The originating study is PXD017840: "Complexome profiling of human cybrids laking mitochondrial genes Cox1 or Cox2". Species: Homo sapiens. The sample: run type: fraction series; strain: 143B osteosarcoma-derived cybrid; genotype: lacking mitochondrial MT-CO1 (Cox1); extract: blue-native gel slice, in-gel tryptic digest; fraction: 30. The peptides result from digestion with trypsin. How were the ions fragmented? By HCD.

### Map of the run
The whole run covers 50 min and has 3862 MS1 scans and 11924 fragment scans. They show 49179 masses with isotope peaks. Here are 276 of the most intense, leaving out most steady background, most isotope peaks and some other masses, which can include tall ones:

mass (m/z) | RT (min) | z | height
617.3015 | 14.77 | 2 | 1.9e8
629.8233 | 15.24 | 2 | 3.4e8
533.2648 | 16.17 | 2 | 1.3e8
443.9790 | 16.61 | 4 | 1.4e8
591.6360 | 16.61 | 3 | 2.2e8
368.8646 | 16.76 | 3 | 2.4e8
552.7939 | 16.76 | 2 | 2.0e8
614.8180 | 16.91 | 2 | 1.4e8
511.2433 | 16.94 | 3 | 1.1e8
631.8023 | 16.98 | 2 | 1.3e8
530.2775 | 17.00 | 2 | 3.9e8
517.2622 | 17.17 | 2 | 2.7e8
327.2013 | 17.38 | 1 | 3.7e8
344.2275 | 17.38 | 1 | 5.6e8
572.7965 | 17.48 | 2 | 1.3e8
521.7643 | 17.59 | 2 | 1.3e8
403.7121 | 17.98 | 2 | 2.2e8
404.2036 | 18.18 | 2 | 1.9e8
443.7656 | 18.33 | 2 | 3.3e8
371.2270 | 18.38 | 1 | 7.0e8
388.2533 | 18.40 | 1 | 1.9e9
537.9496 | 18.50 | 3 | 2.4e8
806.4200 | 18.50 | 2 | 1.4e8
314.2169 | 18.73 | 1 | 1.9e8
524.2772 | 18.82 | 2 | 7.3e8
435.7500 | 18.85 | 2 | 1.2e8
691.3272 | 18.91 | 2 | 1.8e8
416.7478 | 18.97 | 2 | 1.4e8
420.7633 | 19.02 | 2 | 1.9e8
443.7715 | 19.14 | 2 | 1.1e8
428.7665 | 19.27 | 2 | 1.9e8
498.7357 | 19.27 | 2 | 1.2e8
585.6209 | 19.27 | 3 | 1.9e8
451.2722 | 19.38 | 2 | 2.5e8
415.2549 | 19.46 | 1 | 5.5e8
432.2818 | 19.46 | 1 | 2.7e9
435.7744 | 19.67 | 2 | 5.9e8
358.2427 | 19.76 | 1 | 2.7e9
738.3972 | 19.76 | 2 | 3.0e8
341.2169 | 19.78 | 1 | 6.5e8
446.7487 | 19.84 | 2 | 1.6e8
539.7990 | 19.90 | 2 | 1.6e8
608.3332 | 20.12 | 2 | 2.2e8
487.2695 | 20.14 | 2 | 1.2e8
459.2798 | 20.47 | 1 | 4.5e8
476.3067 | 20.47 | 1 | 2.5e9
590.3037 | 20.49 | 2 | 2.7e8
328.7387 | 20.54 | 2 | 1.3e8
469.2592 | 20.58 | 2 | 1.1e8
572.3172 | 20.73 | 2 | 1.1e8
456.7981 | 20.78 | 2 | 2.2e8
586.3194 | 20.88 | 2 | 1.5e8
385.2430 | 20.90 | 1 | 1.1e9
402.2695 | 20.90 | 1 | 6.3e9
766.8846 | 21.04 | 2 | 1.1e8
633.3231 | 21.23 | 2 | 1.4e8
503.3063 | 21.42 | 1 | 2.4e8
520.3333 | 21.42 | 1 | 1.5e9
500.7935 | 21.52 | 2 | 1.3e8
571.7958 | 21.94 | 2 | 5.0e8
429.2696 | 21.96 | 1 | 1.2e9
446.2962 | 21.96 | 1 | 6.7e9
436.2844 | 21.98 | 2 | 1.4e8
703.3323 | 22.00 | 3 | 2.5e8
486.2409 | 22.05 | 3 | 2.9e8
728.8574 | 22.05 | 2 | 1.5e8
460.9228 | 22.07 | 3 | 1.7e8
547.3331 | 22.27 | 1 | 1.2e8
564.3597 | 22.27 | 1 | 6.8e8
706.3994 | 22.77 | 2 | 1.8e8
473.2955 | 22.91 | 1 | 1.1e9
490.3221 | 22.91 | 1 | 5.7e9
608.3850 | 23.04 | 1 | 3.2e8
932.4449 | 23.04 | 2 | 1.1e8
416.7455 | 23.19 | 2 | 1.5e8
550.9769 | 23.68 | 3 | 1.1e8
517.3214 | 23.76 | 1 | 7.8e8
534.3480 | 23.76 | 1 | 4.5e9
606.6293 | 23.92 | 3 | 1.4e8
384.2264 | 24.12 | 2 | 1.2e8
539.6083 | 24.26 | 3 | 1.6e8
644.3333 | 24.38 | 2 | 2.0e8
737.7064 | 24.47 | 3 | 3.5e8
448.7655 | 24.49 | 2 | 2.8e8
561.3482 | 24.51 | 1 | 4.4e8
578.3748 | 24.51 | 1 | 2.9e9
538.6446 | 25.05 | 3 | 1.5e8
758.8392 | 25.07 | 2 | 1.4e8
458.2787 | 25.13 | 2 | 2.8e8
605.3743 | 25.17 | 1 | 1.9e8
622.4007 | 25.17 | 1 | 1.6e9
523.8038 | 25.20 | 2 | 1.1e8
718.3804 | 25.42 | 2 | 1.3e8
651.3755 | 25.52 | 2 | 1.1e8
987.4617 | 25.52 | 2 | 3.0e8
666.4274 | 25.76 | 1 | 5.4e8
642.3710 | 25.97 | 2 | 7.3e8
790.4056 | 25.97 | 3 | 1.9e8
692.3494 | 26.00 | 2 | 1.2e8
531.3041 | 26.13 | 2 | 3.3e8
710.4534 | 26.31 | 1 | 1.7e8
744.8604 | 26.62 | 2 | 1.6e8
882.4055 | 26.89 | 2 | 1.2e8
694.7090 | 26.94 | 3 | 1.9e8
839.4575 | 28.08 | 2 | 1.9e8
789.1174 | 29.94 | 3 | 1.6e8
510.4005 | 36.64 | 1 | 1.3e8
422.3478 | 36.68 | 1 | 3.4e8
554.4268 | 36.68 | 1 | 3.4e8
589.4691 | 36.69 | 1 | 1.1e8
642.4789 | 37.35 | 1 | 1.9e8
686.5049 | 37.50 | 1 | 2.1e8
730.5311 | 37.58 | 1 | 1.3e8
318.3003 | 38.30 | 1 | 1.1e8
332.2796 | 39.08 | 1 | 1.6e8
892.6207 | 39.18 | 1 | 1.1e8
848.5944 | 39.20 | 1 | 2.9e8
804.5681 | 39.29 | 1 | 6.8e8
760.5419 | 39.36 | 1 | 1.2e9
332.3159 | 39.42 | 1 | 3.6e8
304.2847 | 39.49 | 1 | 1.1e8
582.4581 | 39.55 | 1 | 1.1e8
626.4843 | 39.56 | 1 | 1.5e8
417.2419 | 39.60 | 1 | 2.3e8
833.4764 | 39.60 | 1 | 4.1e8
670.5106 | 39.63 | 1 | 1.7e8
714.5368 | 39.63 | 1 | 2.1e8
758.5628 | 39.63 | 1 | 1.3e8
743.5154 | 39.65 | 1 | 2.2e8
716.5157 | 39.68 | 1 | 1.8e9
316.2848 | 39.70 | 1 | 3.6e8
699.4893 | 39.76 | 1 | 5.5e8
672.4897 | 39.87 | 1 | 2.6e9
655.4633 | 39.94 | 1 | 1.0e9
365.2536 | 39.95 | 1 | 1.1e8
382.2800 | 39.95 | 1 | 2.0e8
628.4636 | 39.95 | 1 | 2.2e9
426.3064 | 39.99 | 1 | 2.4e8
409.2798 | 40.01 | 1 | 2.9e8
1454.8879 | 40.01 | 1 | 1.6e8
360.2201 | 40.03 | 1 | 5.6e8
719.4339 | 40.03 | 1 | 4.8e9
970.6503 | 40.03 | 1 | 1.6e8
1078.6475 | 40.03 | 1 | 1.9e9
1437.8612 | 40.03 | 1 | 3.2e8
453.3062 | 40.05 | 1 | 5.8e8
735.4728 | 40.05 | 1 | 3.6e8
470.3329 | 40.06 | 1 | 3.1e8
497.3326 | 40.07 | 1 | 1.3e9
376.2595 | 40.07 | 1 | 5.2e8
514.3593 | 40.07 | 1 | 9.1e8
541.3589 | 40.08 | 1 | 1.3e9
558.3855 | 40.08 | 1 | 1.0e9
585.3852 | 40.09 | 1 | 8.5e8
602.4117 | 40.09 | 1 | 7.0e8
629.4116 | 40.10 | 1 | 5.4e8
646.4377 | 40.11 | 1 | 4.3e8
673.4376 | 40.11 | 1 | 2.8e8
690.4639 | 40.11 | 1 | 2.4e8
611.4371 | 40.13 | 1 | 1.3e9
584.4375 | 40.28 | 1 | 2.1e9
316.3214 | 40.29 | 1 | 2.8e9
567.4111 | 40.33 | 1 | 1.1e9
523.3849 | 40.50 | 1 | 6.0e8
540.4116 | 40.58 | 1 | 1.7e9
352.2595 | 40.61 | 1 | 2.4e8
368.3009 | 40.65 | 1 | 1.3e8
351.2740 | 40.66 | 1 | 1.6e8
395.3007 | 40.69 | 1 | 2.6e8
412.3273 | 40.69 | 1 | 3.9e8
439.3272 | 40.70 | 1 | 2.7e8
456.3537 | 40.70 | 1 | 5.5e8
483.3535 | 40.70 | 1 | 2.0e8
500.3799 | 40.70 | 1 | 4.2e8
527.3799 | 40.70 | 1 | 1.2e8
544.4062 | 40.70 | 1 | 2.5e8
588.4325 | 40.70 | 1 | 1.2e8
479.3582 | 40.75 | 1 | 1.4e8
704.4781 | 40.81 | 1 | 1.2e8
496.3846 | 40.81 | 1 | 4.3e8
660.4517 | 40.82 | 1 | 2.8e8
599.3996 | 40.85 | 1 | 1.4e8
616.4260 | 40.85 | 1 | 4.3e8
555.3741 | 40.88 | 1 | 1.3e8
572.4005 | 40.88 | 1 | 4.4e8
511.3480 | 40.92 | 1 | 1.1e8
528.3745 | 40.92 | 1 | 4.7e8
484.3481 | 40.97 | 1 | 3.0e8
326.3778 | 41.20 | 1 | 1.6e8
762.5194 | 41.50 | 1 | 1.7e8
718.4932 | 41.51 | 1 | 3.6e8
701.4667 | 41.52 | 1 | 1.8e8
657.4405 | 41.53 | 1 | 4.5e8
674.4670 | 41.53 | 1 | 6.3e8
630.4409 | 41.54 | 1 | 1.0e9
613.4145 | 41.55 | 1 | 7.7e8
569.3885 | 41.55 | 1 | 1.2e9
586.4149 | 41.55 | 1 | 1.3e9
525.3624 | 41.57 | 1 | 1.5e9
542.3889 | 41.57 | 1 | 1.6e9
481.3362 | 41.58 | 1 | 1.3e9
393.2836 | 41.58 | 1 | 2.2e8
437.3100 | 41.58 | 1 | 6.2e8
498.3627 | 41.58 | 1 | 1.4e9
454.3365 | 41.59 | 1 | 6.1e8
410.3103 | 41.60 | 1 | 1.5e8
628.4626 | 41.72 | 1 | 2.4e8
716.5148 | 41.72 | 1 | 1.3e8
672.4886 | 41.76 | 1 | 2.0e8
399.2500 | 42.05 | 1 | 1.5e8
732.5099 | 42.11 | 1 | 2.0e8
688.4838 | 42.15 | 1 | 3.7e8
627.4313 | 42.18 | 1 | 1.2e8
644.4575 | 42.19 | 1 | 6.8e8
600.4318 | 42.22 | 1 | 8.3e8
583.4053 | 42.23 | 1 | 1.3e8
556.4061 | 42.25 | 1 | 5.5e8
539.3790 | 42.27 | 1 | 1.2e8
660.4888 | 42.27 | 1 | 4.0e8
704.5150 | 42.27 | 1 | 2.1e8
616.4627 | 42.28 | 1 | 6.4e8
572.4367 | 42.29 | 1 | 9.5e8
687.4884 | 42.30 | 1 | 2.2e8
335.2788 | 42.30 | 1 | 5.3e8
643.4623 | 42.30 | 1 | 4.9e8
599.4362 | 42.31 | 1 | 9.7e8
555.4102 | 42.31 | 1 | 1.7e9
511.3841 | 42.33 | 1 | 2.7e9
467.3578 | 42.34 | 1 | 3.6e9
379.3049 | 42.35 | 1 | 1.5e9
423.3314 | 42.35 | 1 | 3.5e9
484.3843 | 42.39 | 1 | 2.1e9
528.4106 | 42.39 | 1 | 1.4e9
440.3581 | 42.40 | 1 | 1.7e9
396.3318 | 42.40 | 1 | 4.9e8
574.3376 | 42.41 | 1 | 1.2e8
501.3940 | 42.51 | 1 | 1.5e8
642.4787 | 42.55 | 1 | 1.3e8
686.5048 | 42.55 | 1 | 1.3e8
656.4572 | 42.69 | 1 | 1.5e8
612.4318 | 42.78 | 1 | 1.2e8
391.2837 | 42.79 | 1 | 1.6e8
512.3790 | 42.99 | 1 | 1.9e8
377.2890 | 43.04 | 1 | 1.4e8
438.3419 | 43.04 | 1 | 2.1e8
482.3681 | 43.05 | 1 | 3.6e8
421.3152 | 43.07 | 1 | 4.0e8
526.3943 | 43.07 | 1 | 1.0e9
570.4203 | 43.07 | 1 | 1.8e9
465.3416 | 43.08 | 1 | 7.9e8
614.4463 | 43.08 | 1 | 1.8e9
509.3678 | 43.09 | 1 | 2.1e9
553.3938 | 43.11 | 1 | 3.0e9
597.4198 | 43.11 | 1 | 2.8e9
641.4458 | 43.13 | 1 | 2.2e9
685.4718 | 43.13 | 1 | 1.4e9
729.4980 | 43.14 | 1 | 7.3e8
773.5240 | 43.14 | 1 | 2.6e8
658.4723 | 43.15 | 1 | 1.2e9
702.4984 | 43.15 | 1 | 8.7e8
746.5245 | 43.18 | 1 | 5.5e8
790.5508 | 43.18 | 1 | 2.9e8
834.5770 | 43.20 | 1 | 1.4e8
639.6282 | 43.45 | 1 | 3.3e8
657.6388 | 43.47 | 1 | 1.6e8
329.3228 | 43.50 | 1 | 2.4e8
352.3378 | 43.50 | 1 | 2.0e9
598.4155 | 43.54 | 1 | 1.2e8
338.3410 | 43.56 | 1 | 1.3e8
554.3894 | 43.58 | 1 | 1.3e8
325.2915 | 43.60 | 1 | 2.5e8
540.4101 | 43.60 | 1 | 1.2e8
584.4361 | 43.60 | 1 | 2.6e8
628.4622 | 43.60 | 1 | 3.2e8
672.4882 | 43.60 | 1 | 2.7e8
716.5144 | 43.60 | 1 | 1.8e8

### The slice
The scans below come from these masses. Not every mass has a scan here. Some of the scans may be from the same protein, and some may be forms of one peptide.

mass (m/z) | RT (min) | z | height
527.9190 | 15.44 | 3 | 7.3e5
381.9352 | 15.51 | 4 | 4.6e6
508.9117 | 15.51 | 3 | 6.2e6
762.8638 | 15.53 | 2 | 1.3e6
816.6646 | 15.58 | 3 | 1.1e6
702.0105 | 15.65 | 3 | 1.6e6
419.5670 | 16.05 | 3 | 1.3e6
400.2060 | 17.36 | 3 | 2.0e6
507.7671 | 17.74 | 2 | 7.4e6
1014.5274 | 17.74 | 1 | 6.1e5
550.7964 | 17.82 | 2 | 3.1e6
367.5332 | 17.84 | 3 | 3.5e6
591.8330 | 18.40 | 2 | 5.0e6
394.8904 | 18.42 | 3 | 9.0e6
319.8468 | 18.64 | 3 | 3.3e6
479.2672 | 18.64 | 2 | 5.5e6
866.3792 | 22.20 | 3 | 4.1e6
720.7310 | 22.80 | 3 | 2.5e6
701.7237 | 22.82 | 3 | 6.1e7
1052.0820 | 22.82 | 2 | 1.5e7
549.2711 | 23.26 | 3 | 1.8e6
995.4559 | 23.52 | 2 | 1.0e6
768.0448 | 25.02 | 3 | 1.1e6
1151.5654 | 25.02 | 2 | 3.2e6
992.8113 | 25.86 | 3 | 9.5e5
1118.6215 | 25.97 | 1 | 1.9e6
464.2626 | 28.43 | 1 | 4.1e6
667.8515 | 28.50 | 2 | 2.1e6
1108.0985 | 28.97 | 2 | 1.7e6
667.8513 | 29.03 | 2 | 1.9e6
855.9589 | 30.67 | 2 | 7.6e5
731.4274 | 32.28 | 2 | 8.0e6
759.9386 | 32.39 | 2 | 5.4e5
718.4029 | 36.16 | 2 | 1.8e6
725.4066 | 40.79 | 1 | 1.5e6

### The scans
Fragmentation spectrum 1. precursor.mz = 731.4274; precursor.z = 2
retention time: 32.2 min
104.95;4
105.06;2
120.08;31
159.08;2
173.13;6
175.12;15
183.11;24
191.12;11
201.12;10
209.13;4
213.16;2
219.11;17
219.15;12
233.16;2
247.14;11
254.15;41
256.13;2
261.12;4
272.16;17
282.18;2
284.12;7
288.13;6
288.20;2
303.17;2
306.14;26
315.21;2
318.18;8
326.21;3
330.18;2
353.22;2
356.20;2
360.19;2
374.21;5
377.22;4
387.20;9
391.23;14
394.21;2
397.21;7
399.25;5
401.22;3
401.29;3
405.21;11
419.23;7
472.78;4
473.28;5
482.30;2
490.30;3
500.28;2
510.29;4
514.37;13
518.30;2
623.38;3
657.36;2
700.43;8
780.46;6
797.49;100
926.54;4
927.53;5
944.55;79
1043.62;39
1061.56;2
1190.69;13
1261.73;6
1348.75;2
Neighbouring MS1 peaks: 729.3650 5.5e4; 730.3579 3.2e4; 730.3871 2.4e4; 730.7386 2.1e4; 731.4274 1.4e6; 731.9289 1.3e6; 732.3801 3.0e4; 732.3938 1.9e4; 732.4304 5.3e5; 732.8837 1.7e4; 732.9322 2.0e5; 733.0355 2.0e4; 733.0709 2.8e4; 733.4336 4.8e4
Call: LSAFVFPGELLLR
Estimated confidence: confident
Close rivals: nothing close
Interpreted peaks: imm F (120.08), internal-SA (159.08), a2 (173.13), y1 (175.12), b2-18 (183.11), internal-AF-28 (191.12), b2 (201.12), internal-AF (219.11), internal-FV-28 (219.15), internal-FV (247.14), b3-18 (254.15), b3 (272.16), internal-PGE (284.12), internal-SAF-18 (288.13), y2 (288.20), internal-SAF (306.14), internal-AFV (318.18), a4 (391.23), internal-FVF (394.21), internal-PGEL (397.21), y7^2+ (399.25), b4-18 (401.22), y3 (401.29), internal-SAFV (405.21), b4 (419.23), y8^2+ (472.78), a5 (490.30), b5-18 (500.28), internal-PGELL (510.29), y4 (514.37), b5 (518.30), internal-PGELLL (623.38), y6 (700.43), y7-17 (780.46), y7 (797.49), y8-18 (926.54), y8-17 (927.53), y8 (944.55), y9 (1043.62), b10 (1061.56), y10 (1190.69), y11 (1261.73), y12 (1348.75)

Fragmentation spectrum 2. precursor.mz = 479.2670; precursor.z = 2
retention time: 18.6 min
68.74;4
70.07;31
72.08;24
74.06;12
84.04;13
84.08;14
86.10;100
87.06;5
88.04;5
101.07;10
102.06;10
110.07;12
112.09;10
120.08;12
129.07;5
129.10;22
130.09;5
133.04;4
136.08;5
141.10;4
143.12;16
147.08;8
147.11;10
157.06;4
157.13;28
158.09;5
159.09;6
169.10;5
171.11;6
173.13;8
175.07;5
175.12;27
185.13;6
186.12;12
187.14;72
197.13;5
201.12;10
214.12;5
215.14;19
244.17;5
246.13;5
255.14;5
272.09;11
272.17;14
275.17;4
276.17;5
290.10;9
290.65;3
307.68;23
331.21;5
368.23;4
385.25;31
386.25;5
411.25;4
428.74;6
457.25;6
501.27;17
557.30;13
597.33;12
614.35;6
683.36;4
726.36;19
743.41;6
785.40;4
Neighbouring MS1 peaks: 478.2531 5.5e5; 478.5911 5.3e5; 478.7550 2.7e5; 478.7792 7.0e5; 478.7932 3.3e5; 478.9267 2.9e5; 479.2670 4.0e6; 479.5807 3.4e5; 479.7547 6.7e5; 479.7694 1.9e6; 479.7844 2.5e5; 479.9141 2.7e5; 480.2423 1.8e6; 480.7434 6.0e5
Call: TLEWRPR
Estimated confidence: confident
Close rivals: nothing close
Interpreted peaks: imm P (70.07), a1 (74.06), imm E-18 (84.04), imm L/I (86.10), imm E (102.06), imm R-17 (112.09), y1-17 (158.09), imm W (159.09), y1 (175.12), a2 (187.14), b2-18 (197.13), b2 (215.14), y2-17 (255.14), y2 (272.17), y4^2+ (307.68), y3-17 (411.25), y6^2+ (428.74), y4-17 (597.33), y4 (614.35), y5-17 (726.36)

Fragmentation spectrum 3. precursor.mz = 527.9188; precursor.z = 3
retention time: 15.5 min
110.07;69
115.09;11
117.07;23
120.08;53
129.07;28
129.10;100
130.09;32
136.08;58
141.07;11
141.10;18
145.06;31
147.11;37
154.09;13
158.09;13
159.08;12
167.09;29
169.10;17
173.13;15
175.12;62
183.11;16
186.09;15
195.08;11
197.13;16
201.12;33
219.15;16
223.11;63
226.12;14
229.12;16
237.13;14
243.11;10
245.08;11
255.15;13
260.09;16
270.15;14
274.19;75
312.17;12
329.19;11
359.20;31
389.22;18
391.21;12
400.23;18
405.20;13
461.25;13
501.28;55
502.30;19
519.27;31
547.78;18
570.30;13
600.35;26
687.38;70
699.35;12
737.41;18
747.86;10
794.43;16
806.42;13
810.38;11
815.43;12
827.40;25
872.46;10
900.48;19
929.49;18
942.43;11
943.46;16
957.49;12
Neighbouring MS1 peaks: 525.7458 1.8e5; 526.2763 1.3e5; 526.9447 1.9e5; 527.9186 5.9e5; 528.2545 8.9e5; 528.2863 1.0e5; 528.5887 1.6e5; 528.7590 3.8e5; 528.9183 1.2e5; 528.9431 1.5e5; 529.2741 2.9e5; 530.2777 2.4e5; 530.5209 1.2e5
Call: SGDEVHYH(cam)VTAGPR
Estimated confidence: unlikely
Close rivals: SGDEVH(cam)YHVTAGPR - unlikely; SGDE(cam)VHYHVTAGPR - unlikely
Interpreted peaks, taking the likeliest candidate: imm H (110.07), a2 (117.07), imm Y (136.08), b2 (145.06), y1-17 (158.09), y1 (175.12), internal-AGP (226.12), y2-17 (255.15), b3 (260.09), y3-17 (312.17), y3 (329.19), y4 (400.23), y5 (501.28), y9^2+ (547.78), y6 (600.35), y13^2+ (747.86), y7 (794.43), y8 (957.49)

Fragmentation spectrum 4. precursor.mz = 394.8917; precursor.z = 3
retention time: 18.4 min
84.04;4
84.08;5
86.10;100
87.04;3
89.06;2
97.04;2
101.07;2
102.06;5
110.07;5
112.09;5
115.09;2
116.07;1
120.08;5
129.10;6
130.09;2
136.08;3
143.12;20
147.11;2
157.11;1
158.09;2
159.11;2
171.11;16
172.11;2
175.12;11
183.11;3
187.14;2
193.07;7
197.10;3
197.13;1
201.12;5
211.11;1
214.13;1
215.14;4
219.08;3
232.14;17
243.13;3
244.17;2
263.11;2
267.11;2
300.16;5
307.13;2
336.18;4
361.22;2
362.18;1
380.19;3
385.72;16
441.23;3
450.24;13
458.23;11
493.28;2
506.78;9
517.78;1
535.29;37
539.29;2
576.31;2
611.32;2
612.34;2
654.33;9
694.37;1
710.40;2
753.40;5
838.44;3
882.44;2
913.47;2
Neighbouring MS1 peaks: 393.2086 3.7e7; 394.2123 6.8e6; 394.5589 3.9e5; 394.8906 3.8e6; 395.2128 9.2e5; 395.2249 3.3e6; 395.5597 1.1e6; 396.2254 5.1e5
Call: LGLEVGRPEGR
Estimated confidence: confident
Close rivals: nothing close
Interpreted peaks: imm E-18 (84.04), imm L/I (86.10), imm E (102.06), imm R-17 (112.09), a2 (143.12), y1-18 (157.11), y1-17 (158.09), b2 (171.11), y1 (175.12), y2-18 (214.13), internal-LE-28 (215.14), y2 (232.14), internal-LE (243.13), internal-GLE (300.16), y6^2+ (336.18), y7^2+ (385.72), y8-18^2+ (441.23), y8^2+ (450.24), y4 (458.23), y9^2+ (506.78), y10^2+ (535.29), y6-17 (654.33), y7-17 (753.40), y8-17 (882.44)

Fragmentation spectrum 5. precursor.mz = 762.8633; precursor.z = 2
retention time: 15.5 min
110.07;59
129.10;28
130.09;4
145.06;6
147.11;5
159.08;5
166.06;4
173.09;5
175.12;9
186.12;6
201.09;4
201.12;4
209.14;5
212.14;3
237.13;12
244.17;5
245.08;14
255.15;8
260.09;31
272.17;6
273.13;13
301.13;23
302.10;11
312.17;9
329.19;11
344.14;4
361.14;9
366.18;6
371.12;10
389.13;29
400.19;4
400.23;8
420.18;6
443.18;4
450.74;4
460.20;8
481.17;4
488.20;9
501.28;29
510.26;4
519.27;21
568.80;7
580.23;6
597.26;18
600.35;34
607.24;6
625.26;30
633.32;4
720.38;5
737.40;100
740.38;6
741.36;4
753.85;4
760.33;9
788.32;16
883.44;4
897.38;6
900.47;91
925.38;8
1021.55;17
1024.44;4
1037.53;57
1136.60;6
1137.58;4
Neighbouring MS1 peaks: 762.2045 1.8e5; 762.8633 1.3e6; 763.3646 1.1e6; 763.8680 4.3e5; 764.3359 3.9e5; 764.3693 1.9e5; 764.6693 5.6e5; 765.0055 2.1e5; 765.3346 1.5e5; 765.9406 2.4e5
Call: SGDEVHYHVTAGPR
Estimated confidence: confident
Close rivals: nothing close
Interpreted peaks: imm H (110.07), b2 (145.06), internal-TA (173.09), y1 (175.12), internal-VT (201.12), internal-VH-28 (209.14), internal-VH (237.13), internal-DE (245.08), y2-17 (255.15), b3 (260.09), y2 (272.17), internal-HY-28 (273.13), internal-HY (301.13), internal-GDE (302.10), y3-17 (312.17), y3 (329.19), internal-DEV (344.14), a4 (361.14), internal-EVH (366.18), b4-18 (371.12), b4 (389.13), y4 (400.23), y8^2+ (450.74), a5 (460.20), b5 (488.20), y5 (501.28), y9-18^2+ (510.26), y9^2+ (519.27), y10^2+ (568.80), a6 (597.26), y6 (600.35), b6-18 (607.24), b6 (625.26), y11^2+ (633.32), y7-17 (720.38), y7 (737.40), prec-18^2+ (753.85), a7 (760.33), b7 (788.32), y8-17 (883.44), a8 (897.38), y8 (900.47), b8 (925.38), b9 (1024.44), y9 (1037.53), y10 (1136.60)

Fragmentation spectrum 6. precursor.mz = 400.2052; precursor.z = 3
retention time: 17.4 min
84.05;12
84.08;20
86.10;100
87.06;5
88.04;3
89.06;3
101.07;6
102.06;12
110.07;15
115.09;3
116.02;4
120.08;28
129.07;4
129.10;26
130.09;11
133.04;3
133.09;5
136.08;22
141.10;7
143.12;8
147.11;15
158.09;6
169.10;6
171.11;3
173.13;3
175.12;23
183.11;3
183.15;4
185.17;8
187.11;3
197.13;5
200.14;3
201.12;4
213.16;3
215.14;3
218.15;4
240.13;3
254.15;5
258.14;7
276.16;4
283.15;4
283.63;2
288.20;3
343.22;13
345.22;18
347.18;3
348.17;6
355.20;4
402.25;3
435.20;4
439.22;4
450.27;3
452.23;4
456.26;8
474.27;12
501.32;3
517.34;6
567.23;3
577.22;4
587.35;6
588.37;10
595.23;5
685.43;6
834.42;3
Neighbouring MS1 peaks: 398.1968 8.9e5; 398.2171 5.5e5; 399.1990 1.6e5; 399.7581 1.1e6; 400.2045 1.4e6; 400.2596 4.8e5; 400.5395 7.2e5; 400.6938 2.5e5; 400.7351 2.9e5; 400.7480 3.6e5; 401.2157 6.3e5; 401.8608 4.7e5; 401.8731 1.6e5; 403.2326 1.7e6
Call: QVHSC(cam)LEGLR
Estimated confidence: confident
Close rivals: nothing close
Interpreted peaks: imm E-18 (84.05), imm L/I (86.10), a1 (101.07), imm E (102.06), imm H (110.07), imm C(cam) (133.04), internal-GL-28 (143.12), y1-17 (158.09), internal-GL (171.11), y1 (175.12), a2 (200.14), y2 (288.20), y3 (345.22), b3-18 (347.18), b3-17 (348.17), b4-17 (435.20), b4 (452.23), y4-18 (456.26), y4 (474.27), y5 (587.35), b5-17 (595.23), y7 (834.42)

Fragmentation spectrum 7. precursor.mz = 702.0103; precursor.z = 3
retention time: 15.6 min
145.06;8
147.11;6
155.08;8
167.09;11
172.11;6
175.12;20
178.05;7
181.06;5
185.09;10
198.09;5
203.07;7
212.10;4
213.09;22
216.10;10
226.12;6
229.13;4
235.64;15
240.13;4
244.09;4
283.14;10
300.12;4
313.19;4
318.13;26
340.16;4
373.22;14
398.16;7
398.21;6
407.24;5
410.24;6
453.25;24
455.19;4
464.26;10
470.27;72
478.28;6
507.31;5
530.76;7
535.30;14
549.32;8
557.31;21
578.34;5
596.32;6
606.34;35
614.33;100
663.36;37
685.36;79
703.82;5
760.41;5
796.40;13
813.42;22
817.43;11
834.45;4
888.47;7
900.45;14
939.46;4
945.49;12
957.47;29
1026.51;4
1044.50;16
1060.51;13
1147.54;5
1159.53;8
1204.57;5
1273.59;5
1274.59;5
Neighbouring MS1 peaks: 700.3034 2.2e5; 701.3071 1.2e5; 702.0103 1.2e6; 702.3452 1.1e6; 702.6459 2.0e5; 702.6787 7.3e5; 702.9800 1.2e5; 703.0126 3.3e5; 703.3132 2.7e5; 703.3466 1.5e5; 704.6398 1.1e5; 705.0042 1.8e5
Call: (cam)-GLVHAAGPGQDSGSQAGSPPTR
Estimated confidence: possible
Close rivals: GLVH(cam)AAGPGQDSGSQAGSPPTR - unlikely
Interpreted peaks, taking the likeliest candidate: internal-SG (145.06), internal-GP (155.08), y1 (175.12), internal-SP (185.09), internal-SQ-18 (198.09), internal-DS (203.07), internal-GPG (212.10), internal-SQ (216.10), internal-AGP (226.12), y4^2+ (235.64), internal-QD (244.09), internal-PGQ (283.14), internal-GPGQ (340.16), y3 (373.22), y8-18^2+ (398.21), y4-17 (453.25), b4 (464.26), y4 (470.27), b11^2+ (530.76), b5 (535.30), y5 (557.31), a6 (578.34), y6-18 (596.32), b6 (606.34), y6 (614.33), b7 (663.36), y7 (685.36), b8 (760.41), y8-17 (796.40), y8 (813.42), b9 (817.43), y9 (900.45), y10-18 (939.46), b10 (945.49), y10 (957.47), y11 (1044.50), b11 (1060.51), b12 (1147.54), y12 (1159.53), b13 (1204.57), b14-18 (1273.59), b14-18 isotope (1274.59)

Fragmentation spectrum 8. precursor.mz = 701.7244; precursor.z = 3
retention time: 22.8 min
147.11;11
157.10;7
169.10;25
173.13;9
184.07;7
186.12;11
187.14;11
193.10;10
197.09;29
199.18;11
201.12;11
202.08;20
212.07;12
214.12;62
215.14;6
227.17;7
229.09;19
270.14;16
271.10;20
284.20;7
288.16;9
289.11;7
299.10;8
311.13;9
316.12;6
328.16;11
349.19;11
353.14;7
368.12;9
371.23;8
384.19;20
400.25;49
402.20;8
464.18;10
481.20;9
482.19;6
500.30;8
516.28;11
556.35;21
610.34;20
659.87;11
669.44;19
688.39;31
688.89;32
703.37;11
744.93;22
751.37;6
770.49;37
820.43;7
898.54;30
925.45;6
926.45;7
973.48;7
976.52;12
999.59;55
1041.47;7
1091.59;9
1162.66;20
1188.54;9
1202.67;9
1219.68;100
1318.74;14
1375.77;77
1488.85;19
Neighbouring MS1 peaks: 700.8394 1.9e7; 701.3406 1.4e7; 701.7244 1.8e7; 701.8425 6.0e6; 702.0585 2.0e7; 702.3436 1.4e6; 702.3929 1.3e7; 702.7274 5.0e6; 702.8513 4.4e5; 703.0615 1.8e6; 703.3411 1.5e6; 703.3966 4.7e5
Call: VNNSSLIGVGYTQTLRPGVK
Estimated confidence: confident
Close rivals: nothing close
Interpreted peaks: y1 (147.11), internal-GV (157.10), internal-SL-28 (173.13), internal-NS-18 (184.07), a2 (186.12), internal-TL-28 (187.14), b2-17 (197.09), internal-LI-28 (199.18), internal-SL (201.12), internal-NS (202.08), b2 (214.12), internal-TL (215.14), internal-LI (227.17), internal-NN (229.09), internal-SSL-18 (270.14), internal-NSS-18 (271.10), internal-LIG (284.20), internal-SSL (288.16), internal-NSS (289.11), b3-17 (311.13), internal-NNS (316.12), b3 (328.16), internal-SLIG (371.23), y4 (400.25), internal-NSSL (402.20), y9^2+ (500.30), y5 (556.35), y11^2+ (610.34), y12^2+ (659.87), y6 (669.44), y13^2+ (688.39), y13^2+ isotope (688.89), y14^2+ (744.93), y7 (770.49), y8 (898.54), y9 (999.59), y10 (1162.66), y11 (1219.68), y12 (1318.74), y13 (1375.77), y14 (1488.85)

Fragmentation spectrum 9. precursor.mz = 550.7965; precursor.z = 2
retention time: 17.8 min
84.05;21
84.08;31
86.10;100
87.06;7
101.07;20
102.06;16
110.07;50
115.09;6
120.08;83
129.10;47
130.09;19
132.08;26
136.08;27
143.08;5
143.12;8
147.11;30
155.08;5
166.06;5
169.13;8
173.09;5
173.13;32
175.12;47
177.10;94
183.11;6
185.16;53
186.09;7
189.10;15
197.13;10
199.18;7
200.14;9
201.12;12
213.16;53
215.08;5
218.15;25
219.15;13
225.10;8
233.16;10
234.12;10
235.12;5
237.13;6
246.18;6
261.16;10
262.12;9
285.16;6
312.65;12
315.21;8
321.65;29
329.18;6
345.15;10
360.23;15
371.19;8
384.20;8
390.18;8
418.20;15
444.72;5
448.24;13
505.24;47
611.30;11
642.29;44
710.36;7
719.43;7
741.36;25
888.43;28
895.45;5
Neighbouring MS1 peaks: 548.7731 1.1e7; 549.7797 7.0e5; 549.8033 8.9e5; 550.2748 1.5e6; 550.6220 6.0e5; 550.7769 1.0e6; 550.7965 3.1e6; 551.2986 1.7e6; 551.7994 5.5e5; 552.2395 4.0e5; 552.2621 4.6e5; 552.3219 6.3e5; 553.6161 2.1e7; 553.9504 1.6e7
Call: VLFVHSGADR
Estimated confidence: confident
Close rivals: nothing close
Interpreted peaks: imm L/I (86.10), imm H (110.07), imm F (120.08), y1 (175.12), a2 (185.16), b2 (213.16), internal-HS (225.10), internal-LF-28 (233.16), internal-VH (237.13), internal-LF (261.16), y6-18^2+ (312.65), y6^2+ (321.65), b3 (360.23), y7^2+ (371.19), internal-FVH (384.20), y4 (418.20), y8^2+ (444.72), y5 (505.24), y6 (642.29), y7 (741.36), y8 (888.43)

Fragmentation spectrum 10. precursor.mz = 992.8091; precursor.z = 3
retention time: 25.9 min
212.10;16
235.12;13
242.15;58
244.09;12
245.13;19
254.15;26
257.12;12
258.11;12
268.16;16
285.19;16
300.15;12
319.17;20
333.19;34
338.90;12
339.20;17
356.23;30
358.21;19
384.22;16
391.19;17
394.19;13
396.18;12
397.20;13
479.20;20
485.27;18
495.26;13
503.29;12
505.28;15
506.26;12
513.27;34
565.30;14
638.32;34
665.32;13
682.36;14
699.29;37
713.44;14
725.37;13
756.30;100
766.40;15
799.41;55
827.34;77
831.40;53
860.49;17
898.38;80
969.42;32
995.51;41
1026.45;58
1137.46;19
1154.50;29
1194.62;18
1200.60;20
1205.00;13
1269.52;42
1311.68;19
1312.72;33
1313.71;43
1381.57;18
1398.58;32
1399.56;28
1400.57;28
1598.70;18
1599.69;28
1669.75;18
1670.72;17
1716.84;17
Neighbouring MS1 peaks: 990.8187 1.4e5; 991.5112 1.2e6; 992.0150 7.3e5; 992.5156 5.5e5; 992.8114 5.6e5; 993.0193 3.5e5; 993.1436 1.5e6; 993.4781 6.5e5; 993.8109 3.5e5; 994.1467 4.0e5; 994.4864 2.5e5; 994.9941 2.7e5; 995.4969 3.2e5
Call: GLAAAEPTANGGLALASIEDQGAAAGGYC(cam)GSR
Estimated confidence: confident
Close rivals: nothing close
Interpreted peaks: b3 (242.15), y2-17 (245.13), internal-QGA (257.12), y3 (319.17), a5 (356.23), b5 (384.22), y4 (479.20), b6-18 (495.26), b6 (513.27), y6 (699.29), y7 (756.30), y8 (827.34), y9 (898.38), y10 (969.42), y11 (1026.45), y12-17 (1137.46), y12 (1154.50), b14 (1194.62), y13 (1269.52), y14-17 (1381.57), y14 (1398.58), y16 (1598.70), y16 isotope (1599.69), y17 (1669.75)

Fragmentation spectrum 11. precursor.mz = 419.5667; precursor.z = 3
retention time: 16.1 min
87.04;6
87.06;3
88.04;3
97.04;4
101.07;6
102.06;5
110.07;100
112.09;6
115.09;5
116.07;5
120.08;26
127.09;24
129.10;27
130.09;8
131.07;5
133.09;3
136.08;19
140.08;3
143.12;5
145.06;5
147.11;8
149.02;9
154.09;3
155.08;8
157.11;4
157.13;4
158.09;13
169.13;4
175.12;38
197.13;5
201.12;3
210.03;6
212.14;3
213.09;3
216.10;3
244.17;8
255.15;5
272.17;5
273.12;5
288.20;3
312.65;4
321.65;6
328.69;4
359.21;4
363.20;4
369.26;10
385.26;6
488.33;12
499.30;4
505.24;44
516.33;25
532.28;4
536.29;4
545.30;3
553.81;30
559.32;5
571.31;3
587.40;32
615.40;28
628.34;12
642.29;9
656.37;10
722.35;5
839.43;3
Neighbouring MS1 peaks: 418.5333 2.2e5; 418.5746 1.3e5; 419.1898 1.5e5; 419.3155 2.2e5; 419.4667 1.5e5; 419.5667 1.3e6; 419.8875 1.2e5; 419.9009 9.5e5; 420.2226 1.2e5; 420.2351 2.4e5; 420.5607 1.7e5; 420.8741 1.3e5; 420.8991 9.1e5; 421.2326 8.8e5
Against scan 9, the neutral mass is about 156.10 Da heavier. Shared peaks include scan 9's y1, y5, y6 and y6^2+. Shifted by that mass: that scan's b2 to 369.26 (b3 here), b3 to 516.33 (b4 here).
Call: RVLFVHSGADR
Estimated confidence: confident
Close rivals: nothing close
Interpreted peaks: imm D (88.04), imm H (110.07), imm R-17 (112.09), imm F (120.08), internal-SG (145.06), y1-18 (157.11), y1-17 (158.09), y1 (175.12), internal-SGA (216.10), y2-17 (273.12), y6-18^2+ (312.65), y6^2+ (321.65), b3 (369.26), a4 (488.33), b4-17 (499.30), y5 (505.24), b4 (516.33), a5 (587.40), b5 (615.40), y6 (642.29)

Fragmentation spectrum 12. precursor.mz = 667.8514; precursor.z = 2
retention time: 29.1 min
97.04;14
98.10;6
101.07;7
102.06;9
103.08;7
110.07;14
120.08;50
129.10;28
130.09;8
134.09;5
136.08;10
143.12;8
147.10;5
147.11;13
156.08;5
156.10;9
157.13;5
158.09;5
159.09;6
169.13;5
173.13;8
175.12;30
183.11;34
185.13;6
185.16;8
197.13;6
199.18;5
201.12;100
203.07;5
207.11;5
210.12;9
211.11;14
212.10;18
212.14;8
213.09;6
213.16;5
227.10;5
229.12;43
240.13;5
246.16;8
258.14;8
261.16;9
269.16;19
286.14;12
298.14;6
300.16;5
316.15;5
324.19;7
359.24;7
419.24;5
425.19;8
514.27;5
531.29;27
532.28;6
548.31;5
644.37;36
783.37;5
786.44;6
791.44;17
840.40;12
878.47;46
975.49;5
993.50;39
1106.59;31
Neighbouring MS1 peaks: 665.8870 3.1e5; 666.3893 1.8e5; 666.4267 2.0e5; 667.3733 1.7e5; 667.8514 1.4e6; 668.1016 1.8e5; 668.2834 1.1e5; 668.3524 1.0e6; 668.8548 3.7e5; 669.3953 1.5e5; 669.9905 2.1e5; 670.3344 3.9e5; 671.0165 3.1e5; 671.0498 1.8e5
Call: EVLDSFLD(cam)LAR
Estimated confidence: probable
Close rivals: nothing close
Interpreted peaks: a1 (102.06), imm F (120.08), internal-LA-28 (157.13), y1-17 (158.09), y1 (175.12), internal-LA (185.13), internal-VL-28 (185.16), a2 (201.12), internal-DS (203.07), b2-18 (211.11), internal-VL (213.16), b2 (229.12), y2 (246.16), internal-LD(cam)-28 (258.14), internal-FL (261.16), internal-LD(cam) (286.14), internal-LDS-18 (298.14), internal-LDS (316.15), b3-18 (324.19), y3 (359.24), y4-17 (514.27), y4 (531.29), y5 (644.37), y6 (791.44), y7 (878.47), y8-18 (975.49), y8 (993.50), y9 (1106.59)

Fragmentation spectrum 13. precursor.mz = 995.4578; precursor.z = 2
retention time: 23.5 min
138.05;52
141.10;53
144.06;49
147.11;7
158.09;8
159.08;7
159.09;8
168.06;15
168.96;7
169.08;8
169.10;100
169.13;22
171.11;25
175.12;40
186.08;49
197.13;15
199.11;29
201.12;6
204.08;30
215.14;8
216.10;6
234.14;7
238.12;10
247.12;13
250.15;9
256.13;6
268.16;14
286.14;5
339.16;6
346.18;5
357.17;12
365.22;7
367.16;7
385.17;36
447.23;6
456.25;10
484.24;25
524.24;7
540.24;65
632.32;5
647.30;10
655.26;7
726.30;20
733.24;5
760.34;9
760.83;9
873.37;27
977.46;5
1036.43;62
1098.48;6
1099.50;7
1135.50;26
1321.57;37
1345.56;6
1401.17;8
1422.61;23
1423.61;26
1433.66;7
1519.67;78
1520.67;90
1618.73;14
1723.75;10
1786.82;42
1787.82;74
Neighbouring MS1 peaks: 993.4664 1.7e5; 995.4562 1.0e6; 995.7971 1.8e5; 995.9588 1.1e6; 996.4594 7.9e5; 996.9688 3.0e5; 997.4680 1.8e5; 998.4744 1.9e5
Call: unassigned

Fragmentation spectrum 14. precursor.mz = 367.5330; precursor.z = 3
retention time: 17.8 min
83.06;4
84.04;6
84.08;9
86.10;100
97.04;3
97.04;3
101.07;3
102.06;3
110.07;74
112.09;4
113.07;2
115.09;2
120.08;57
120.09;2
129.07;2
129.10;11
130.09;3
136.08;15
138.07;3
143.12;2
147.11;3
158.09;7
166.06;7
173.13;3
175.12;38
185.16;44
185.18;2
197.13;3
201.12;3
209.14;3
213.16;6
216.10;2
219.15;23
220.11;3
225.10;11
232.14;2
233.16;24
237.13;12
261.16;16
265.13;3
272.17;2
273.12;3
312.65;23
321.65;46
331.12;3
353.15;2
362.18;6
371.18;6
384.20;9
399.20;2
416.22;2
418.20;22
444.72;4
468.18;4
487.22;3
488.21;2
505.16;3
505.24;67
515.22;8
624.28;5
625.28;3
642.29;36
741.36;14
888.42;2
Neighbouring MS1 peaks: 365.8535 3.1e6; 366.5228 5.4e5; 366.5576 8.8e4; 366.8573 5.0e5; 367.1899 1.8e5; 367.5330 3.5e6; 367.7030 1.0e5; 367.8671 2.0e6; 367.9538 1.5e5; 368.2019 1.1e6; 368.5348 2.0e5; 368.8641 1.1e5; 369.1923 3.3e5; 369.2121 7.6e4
Same neutral mass as scan 9, in a different charge state and at about the same time. The peaks in common include that scan's y1, y4, y5, y6, y6^2+, y7, y7^2+ and y8^2+.
Call: VLFVHSGADR
Estimated confidence: confident
Close rivals: nothing close
Interpreted peaks: imm L/I (86.10), internal-GA-28 (101.07), imm H (110.07), imm R-17 (112.09), imm F (120.08), internal-GA (129.07), y1-17 (158.09), y1 (175.12), a2 (185.16), internal-VH-28 (209.14), b2 (213.16), internal-SGA (216.10), internal-HS (225.10), internal-LF-28 (233.16), internal-VH (237.13), internal-LF (261.16), y2-17 (273.12), y6-18^2+ (312.65), y6^2+ (321.65), internal-SGAD (331.12), internal-HSGA (353.15), y7-18^2+ (362.18), y7^2+ (371.18), internal-FVH (384.20), y4 (418.20), y8^2+ (444.72), y5-18 (487.22), y5-17 (488.21), y5 (505.24), y6-18 (624.28), y6 (642.29), y7 (741.36)

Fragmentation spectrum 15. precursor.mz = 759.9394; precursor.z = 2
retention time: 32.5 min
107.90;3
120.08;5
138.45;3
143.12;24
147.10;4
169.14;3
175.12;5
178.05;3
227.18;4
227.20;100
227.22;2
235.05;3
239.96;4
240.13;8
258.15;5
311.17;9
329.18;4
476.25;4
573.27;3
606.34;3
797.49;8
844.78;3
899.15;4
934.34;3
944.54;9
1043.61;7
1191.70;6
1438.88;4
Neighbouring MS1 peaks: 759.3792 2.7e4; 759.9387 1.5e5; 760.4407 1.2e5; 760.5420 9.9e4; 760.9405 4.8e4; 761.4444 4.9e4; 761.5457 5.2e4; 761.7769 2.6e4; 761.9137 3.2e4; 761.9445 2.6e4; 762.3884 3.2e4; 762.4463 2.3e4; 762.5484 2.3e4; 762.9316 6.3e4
Relative to scan 1, this peptide measures about 57.02 Da heavier. The peaks in common include scan 1's y1, y7, y8 and y9. Shifted by that mass: that scan's b2 to 258.15, b3 to 329.18, b4 to 476.25.
Call: (cam)-LSAFVFPGELLLR
Estimated confidence: likely
Close rivals: nothing close
Interpreted peaks: imm F (120.08), a1 (143.12), y1 (175.12), b2-18 (240.13), b2 (258.15), b3-18 (311.17), b3 (329.18), b4 (476.25), y7 (797.49), y8 (944.54), y9 (1043.61)

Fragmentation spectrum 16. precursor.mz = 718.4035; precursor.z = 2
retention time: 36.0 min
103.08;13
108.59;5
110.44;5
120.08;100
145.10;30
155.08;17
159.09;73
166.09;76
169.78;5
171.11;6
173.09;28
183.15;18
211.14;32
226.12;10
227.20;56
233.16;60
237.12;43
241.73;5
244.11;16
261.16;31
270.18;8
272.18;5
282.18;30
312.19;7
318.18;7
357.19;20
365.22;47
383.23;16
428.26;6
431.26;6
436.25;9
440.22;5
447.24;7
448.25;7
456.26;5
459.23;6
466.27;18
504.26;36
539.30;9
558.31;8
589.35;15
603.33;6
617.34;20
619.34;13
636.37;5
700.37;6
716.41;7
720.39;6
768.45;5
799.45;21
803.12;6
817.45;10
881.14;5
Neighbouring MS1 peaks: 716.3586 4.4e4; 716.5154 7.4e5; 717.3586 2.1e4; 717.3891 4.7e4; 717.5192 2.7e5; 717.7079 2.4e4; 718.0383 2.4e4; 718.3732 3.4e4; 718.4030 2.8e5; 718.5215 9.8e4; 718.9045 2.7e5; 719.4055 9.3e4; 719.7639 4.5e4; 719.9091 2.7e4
Call: FLWGIVTPLATAF
Estimated confidence: confident
Close rivals: nothing close
Interpreted peaks: imm F (120.08), internal-AT-28 (145.10), internal-AT-18 (155.08), imm W (159.09), y1 (166.09), internal-GI (171.11), internal-AT (173.09), internal-PL-28 (183.15), internal-PL (211.14), a2 (233.16), y2 (237.12), internal-WG (244.11), b2 (261.16), internal-GIV (270.18), internal-PLA (282.18), internal-TPL (312.19), internal-LWG (357.19), internal-TPLA (383.23), b3 (447.24), b4 (504.26), a5 (589.35), b5 (617.34), y6 (619.34), b6 (716.41), y7 (720.39), b7-18 (799.45), b7 (817.45)

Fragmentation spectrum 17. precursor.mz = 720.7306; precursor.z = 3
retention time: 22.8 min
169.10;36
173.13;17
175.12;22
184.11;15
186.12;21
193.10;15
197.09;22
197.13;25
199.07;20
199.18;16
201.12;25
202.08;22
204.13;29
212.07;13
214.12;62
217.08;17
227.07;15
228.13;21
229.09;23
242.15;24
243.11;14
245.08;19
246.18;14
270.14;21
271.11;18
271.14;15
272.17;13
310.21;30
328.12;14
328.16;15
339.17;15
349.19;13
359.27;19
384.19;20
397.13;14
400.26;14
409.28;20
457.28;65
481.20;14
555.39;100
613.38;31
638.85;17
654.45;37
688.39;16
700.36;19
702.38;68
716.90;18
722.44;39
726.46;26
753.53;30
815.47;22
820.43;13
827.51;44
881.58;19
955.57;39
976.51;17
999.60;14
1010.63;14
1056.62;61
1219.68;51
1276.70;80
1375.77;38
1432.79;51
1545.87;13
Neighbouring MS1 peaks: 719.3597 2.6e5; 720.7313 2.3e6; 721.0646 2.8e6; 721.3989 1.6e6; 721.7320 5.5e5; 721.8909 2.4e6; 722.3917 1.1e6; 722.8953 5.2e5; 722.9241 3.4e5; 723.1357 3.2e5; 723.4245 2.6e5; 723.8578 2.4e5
Call: unidentified

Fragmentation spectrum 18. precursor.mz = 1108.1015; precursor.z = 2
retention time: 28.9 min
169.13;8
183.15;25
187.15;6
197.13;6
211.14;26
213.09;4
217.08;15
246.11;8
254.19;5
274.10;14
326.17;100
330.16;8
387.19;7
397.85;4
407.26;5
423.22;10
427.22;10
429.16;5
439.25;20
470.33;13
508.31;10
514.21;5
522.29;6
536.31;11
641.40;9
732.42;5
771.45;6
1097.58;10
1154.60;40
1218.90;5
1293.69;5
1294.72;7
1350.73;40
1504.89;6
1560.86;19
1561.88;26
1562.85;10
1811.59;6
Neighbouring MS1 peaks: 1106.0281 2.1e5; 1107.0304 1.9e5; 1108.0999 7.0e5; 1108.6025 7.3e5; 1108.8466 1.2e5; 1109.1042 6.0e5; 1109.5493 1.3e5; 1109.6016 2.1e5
Call: SELPLDPLPVPTE(cam)EGNPLLK
Estimated confidence: unlikely
Close rivals: SELPLDPLPVPTEE(cam)GNPLLK - unlikely
Interpreted peaks, taking the likeliest candidate: b2 (217.08), internal-PLD (326.17), b3 (330.16), internal-PLPV (407.26), internal-PLDP (423.22), b4 (427.22), internal-LPLD (439.25), y4 (470.33), b5-18 (522.29), internal-PLDPL (536.31), y6 (641.40), y10 (1154.60), y12 (1350.73), y14 (1560.86), y14 isotope (1561.88)

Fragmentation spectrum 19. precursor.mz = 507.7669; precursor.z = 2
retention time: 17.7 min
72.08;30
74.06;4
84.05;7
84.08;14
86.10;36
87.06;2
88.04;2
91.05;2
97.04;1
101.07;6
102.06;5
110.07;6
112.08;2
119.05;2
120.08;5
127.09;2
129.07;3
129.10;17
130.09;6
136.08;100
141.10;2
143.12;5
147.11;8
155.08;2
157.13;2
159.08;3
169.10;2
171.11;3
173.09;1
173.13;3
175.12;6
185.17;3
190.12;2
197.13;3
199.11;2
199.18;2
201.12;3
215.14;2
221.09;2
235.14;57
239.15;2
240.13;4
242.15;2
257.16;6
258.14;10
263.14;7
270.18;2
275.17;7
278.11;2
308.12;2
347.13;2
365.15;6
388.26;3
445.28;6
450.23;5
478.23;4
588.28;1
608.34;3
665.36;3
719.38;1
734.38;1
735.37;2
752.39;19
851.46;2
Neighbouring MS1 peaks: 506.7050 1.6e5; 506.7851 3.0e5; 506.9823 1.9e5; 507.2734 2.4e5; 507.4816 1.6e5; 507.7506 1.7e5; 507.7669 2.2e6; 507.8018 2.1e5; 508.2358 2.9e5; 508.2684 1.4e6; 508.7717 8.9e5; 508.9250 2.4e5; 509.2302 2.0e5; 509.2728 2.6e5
Call: YVSGYGLQK
Estimated confidence: confident
Close rivals: nothing close
Interpreted peaks: imm V (72.08), imm Q-17 (84.05), imm K-17 (84.08), imm L/I (86.10), imm Q (101.07), y1-18 (129.10), y1-17 (130.09), imm Y (136.08), internal-GL-28 (143.12), y1 (147.11), internal-GL (171.11), internal-GY (221.09), a2 (235.14), internal-LQ (242.15), y2-18 (257.16), y2-17 (258.14), b2 (263.14), y2 (275.17), internal-GYG (278.11), internal-SGY (308.12), internal-SGYG (365.15), y3 (388.26), y4 (445.28), y5 (608.34), y6 (665.36), y7-18 (734.38), y7-17 (735.37), y7 (752.39), y8 (851.46)

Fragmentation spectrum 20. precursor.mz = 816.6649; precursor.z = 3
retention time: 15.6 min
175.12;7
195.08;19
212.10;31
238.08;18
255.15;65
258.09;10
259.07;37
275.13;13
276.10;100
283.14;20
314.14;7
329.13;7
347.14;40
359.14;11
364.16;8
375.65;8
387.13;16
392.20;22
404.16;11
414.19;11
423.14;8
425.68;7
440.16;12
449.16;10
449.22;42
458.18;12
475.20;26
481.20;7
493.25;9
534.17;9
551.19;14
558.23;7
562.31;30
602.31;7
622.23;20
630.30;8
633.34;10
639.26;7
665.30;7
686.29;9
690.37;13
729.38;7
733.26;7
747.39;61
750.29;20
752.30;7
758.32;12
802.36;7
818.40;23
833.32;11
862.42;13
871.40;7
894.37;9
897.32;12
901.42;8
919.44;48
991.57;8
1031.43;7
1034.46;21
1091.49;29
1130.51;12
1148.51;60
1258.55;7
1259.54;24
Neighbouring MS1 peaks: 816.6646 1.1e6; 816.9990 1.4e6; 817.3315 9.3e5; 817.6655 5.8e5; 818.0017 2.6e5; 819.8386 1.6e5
Call: GQPQDQDDDEDDEEDEAGRQR with an M+1 precursor
Estimated confidence: unlikely
Close rivals: nothing close
Interpreted peaks: y1 (175.12), a3 (255.15), b3 (283.14), b7-17 (752.30), y15^2+ (897.32)

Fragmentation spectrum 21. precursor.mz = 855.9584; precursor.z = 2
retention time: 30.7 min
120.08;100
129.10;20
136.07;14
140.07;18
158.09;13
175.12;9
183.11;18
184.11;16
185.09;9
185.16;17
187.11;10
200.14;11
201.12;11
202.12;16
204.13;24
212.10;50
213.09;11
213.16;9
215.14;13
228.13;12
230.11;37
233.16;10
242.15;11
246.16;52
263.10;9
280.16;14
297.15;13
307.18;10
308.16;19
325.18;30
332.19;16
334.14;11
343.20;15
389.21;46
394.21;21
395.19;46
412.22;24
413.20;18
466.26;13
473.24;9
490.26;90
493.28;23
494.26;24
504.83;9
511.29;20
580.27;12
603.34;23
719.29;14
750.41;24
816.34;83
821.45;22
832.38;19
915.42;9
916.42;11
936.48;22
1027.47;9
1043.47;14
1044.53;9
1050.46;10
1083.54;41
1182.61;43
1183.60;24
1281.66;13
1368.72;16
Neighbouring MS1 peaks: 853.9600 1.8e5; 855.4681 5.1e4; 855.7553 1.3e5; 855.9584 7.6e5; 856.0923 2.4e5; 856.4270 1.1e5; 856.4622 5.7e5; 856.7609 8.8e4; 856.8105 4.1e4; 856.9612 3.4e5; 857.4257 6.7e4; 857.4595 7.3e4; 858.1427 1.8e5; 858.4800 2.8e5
Call: QTLSVVFDAFITGQGK
Estimated confidence: confident
Close rivals: nothing close
Interpreted peaks: imm F (120.08), y1-18 (129.10), internal-LS-18 (183.11), y2-17 (187.11), internal-LS (201.12), a2 (202.12), y2 (204.13), b2-18 (212.10), b2-17 (213.09), internal-TL (215.14), b2 (230.11), internal-FD (263.10), b3-18 (325.18), y3 (332.19), internal-FDA (334.14), b3 (343.20), y4 (389.21), b4-18 (412.22), b4-17 (413.20), y5-17 (473.24), y5 (490.26), b5-18 (511.29), y6 (603.34), y7 (750.41), y8 (821.45), y9 (936.48), y10 (1083.54), y11 (1182.61), y12 (1281.66), y13 (1368.72)

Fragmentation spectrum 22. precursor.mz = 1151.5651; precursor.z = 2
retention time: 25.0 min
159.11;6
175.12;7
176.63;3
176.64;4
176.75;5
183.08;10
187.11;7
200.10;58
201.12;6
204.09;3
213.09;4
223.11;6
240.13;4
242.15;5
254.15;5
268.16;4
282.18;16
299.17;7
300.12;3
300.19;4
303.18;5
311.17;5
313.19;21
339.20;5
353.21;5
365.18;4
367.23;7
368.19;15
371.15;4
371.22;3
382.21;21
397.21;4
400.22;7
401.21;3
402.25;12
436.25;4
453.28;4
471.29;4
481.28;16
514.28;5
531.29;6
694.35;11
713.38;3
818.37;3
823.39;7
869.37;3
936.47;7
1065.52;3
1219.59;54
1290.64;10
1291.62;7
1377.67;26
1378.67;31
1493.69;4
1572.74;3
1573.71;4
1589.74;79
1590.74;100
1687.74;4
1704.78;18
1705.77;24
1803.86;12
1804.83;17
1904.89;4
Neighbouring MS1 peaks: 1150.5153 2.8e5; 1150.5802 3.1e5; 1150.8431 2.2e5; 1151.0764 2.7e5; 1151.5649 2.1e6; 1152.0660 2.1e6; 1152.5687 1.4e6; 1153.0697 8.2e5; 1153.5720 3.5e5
Call: AQLSVVDPDSAPGEIEYEVQR
Estimated confidence: confident
Close rivals: nothing close
Interpreted peaks: internal-SV-28 (159.11), y1 (175.12), b2-17 (183.08), internal-SV (187.11), b2 (200.10), internal-LS (201.12), internal-DP (213.09), internal-QL (242.15), internal-LSV-18 (282.18), internal-PDS (300.12), internal-LSV (300.19), y2 (303.18), b3 (313.19), internal-PDSA (371.15), b4-18 (382.21), internal-PGEI (397.21), b4 (400.22), y3 (402.25), b5-18 (481.28), y4 (531.29), y5 (694.35), b7 (713.38), y6 (823.39), y7 (936.47), y8 (1065.52), y10 (1219.59), y11 (1290.64), y12 (1377.67), y12 isotope (1378.67), y14-17 (1572.74), y14 (1589.74), b16-18 (1590.74), y15-17 (1687.74), y15 (1704.78), y16 (1803.86)

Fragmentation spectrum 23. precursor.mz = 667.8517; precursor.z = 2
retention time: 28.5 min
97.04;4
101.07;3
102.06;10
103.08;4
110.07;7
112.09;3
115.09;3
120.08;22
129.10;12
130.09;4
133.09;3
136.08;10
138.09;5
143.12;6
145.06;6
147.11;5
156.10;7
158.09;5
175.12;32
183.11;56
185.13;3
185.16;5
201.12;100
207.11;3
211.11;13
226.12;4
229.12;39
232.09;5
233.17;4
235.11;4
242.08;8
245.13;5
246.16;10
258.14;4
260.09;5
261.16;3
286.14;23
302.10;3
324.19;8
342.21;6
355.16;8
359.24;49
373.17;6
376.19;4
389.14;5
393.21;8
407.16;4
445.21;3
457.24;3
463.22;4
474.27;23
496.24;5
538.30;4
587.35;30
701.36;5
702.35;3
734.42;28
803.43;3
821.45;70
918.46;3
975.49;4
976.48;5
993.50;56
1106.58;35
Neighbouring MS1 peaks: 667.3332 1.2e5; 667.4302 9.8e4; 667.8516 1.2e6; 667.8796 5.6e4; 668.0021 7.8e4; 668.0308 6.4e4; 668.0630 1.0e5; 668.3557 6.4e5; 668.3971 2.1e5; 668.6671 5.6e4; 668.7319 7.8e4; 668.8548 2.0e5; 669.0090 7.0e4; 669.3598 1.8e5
The same precursor as scan 12. A modification may sit on another residue here, which would move the fragments between the two sites. Recurring here: scan 12's b2, y1, y2, y3, y8 and y9.
Call: EVLD(cam)SFLDLAR
Estimated confidence: probable
Close rivals: nothing close
Interpreted peaks: a1 (102.06), imm R-17 (112.09), imm F (120.08), y1-17 (158.09), y1 (175.12), internal-LA (185.13), a2 (201.12), internal-SF-28 (207.11), b2-18 (211.11), b2 (229.12), internal-D(cam)S-28 (232.09), internal-FL-28 (233.17), internal-SF (235.11), internal-D(cam)S-18 (242.08), y2 (246.16), internal-LD(cam)-28 (258.14), internal-D(cam)S (260.09), internal-FL (261.16), internal-LD(cam) (286.14), b3-18 (324.19), b3 (342.21), internal-LD(cam)S-18 (355.16), y3 (359.24), internal-LD(cam)S (373.17), internal-FLD (376.19), internal-D(cam)SF-18 (389.14), internal-D(cam)SF (407.16), y4-17 (457.24), internal-SFLD (463.22), y4 (474.27), b4-18 (496.24), y5 (587.35), y6 (734.42), y7-18 (803.43), y7 (821.45), y8-18 (975.49), y8 (993.50), y9 (1106.58)

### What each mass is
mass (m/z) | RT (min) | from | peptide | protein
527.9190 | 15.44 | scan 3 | SGDEVHYH(cam)VTAGPR (only a guess) | CSPG4, if the peptide is right
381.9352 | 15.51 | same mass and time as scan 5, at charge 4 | SGDEVHYHVTAGPR | CSPG4
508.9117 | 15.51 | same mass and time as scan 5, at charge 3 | SGDEVHYHVTAGPR | CSPG4
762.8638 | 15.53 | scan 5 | SGDEVHYHVTAGPR | CSPG4
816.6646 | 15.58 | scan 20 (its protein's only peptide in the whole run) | GQPQDQDDDEDDEEDEAGRQR with an M+1 precursor (only a guess) | KCNN1, if the peptide is right (rests on one peptide)
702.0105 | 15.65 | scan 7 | (cam)-GLVHAAGPGQDSGSQAGSPPTR (only a guess) | CCDC51, if the peptide is right
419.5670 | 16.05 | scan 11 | RVLFVHSGADR | CSPG4
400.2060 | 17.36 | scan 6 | QVHSC(cam)LEGLR | CCDC51
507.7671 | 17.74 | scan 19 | YVSGYGLQK | PIGT
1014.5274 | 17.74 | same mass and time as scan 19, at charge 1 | YVSGYGLQK | PIGT
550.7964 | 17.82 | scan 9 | VLFVHSGADR | CSPG4
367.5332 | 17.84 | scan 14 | VLFVHSGADR | CSPG4
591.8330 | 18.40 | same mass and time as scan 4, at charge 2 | LGLEVGRPEGR | CSPG4
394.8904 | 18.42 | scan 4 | LGLEVGRPEGR | CSPG4
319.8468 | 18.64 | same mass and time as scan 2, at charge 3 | TLEWRPR | ENG
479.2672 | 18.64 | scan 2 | TLEWRPR | ENG
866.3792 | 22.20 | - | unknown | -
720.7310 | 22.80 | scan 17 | unknown | -
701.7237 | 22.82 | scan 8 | VNNSSLIGVGYTQTLRPGVK | VDAC2
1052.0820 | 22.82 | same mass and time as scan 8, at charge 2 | VNNSSLIGVGYTQTLRPGVK | VDAC2
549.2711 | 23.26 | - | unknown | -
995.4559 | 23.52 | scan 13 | unknown | -
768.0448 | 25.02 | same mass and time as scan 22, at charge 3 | AQLSVVDPDSAPGEIEYEVQR | CSPG4
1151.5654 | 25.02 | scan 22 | AQLSVVDPDSAPGEIEYEVQR | CSPG4
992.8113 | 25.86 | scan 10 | GLAAAEPTANGGLALASIEDQGAAAGGYC(cam)GSR | SLC1A5
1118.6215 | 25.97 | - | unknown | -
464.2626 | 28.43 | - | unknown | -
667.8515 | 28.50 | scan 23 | EVLD(cam)SFLDLAR | SLC1A5
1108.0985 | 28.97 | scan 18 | SELPLDPLPVPTE(cam)EGNPLLK (only a guess) | SLC1A5, if the peptide is right
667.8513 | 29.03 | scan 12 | EVLDSFLD(cam)LAR | SLC1A5
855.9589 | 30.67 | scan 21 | QTLSVVFDAFITGQGK | PIGT
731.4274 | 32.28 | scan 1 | LSAFVFPGELLLR | SLC1A5
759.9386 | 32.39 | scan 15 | (cam)-LSAFVFPGELLLR (uncertain) | SLC1A5, if the peptide is right
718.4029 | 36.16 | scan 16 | FLWGIVTPLATAF | SLC1A5
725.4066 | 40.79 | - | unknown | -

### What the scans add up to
- Scans 1, 10, 12, 16 and 23: 4 peptides of Neutral amino acid transporter B(0) (SLC1A5, Q15758). These scans cover residues 11-42, 86-98, 179-189 and 336-348 of its 541 residues. Scans 15 and 18 may belong here too.
- Scans 4, 5, 9, 11, 14 and 22: 5 peptides of Chondroitin sulfate proteoglycan 4 (CSPG4, Q6UVK1). These scans cover residues 1090-1100, 1160-1173, 1854-1874 and 2123-2133 of its 2322 residues. Scan 3 may belong here too.
- Scans 19 and 21: 2 peptides of GPI-anchor transamidase component PIGT (PIGT, Q969N2). These scans cover residues 240-255 and 357-365 of its 578 residues.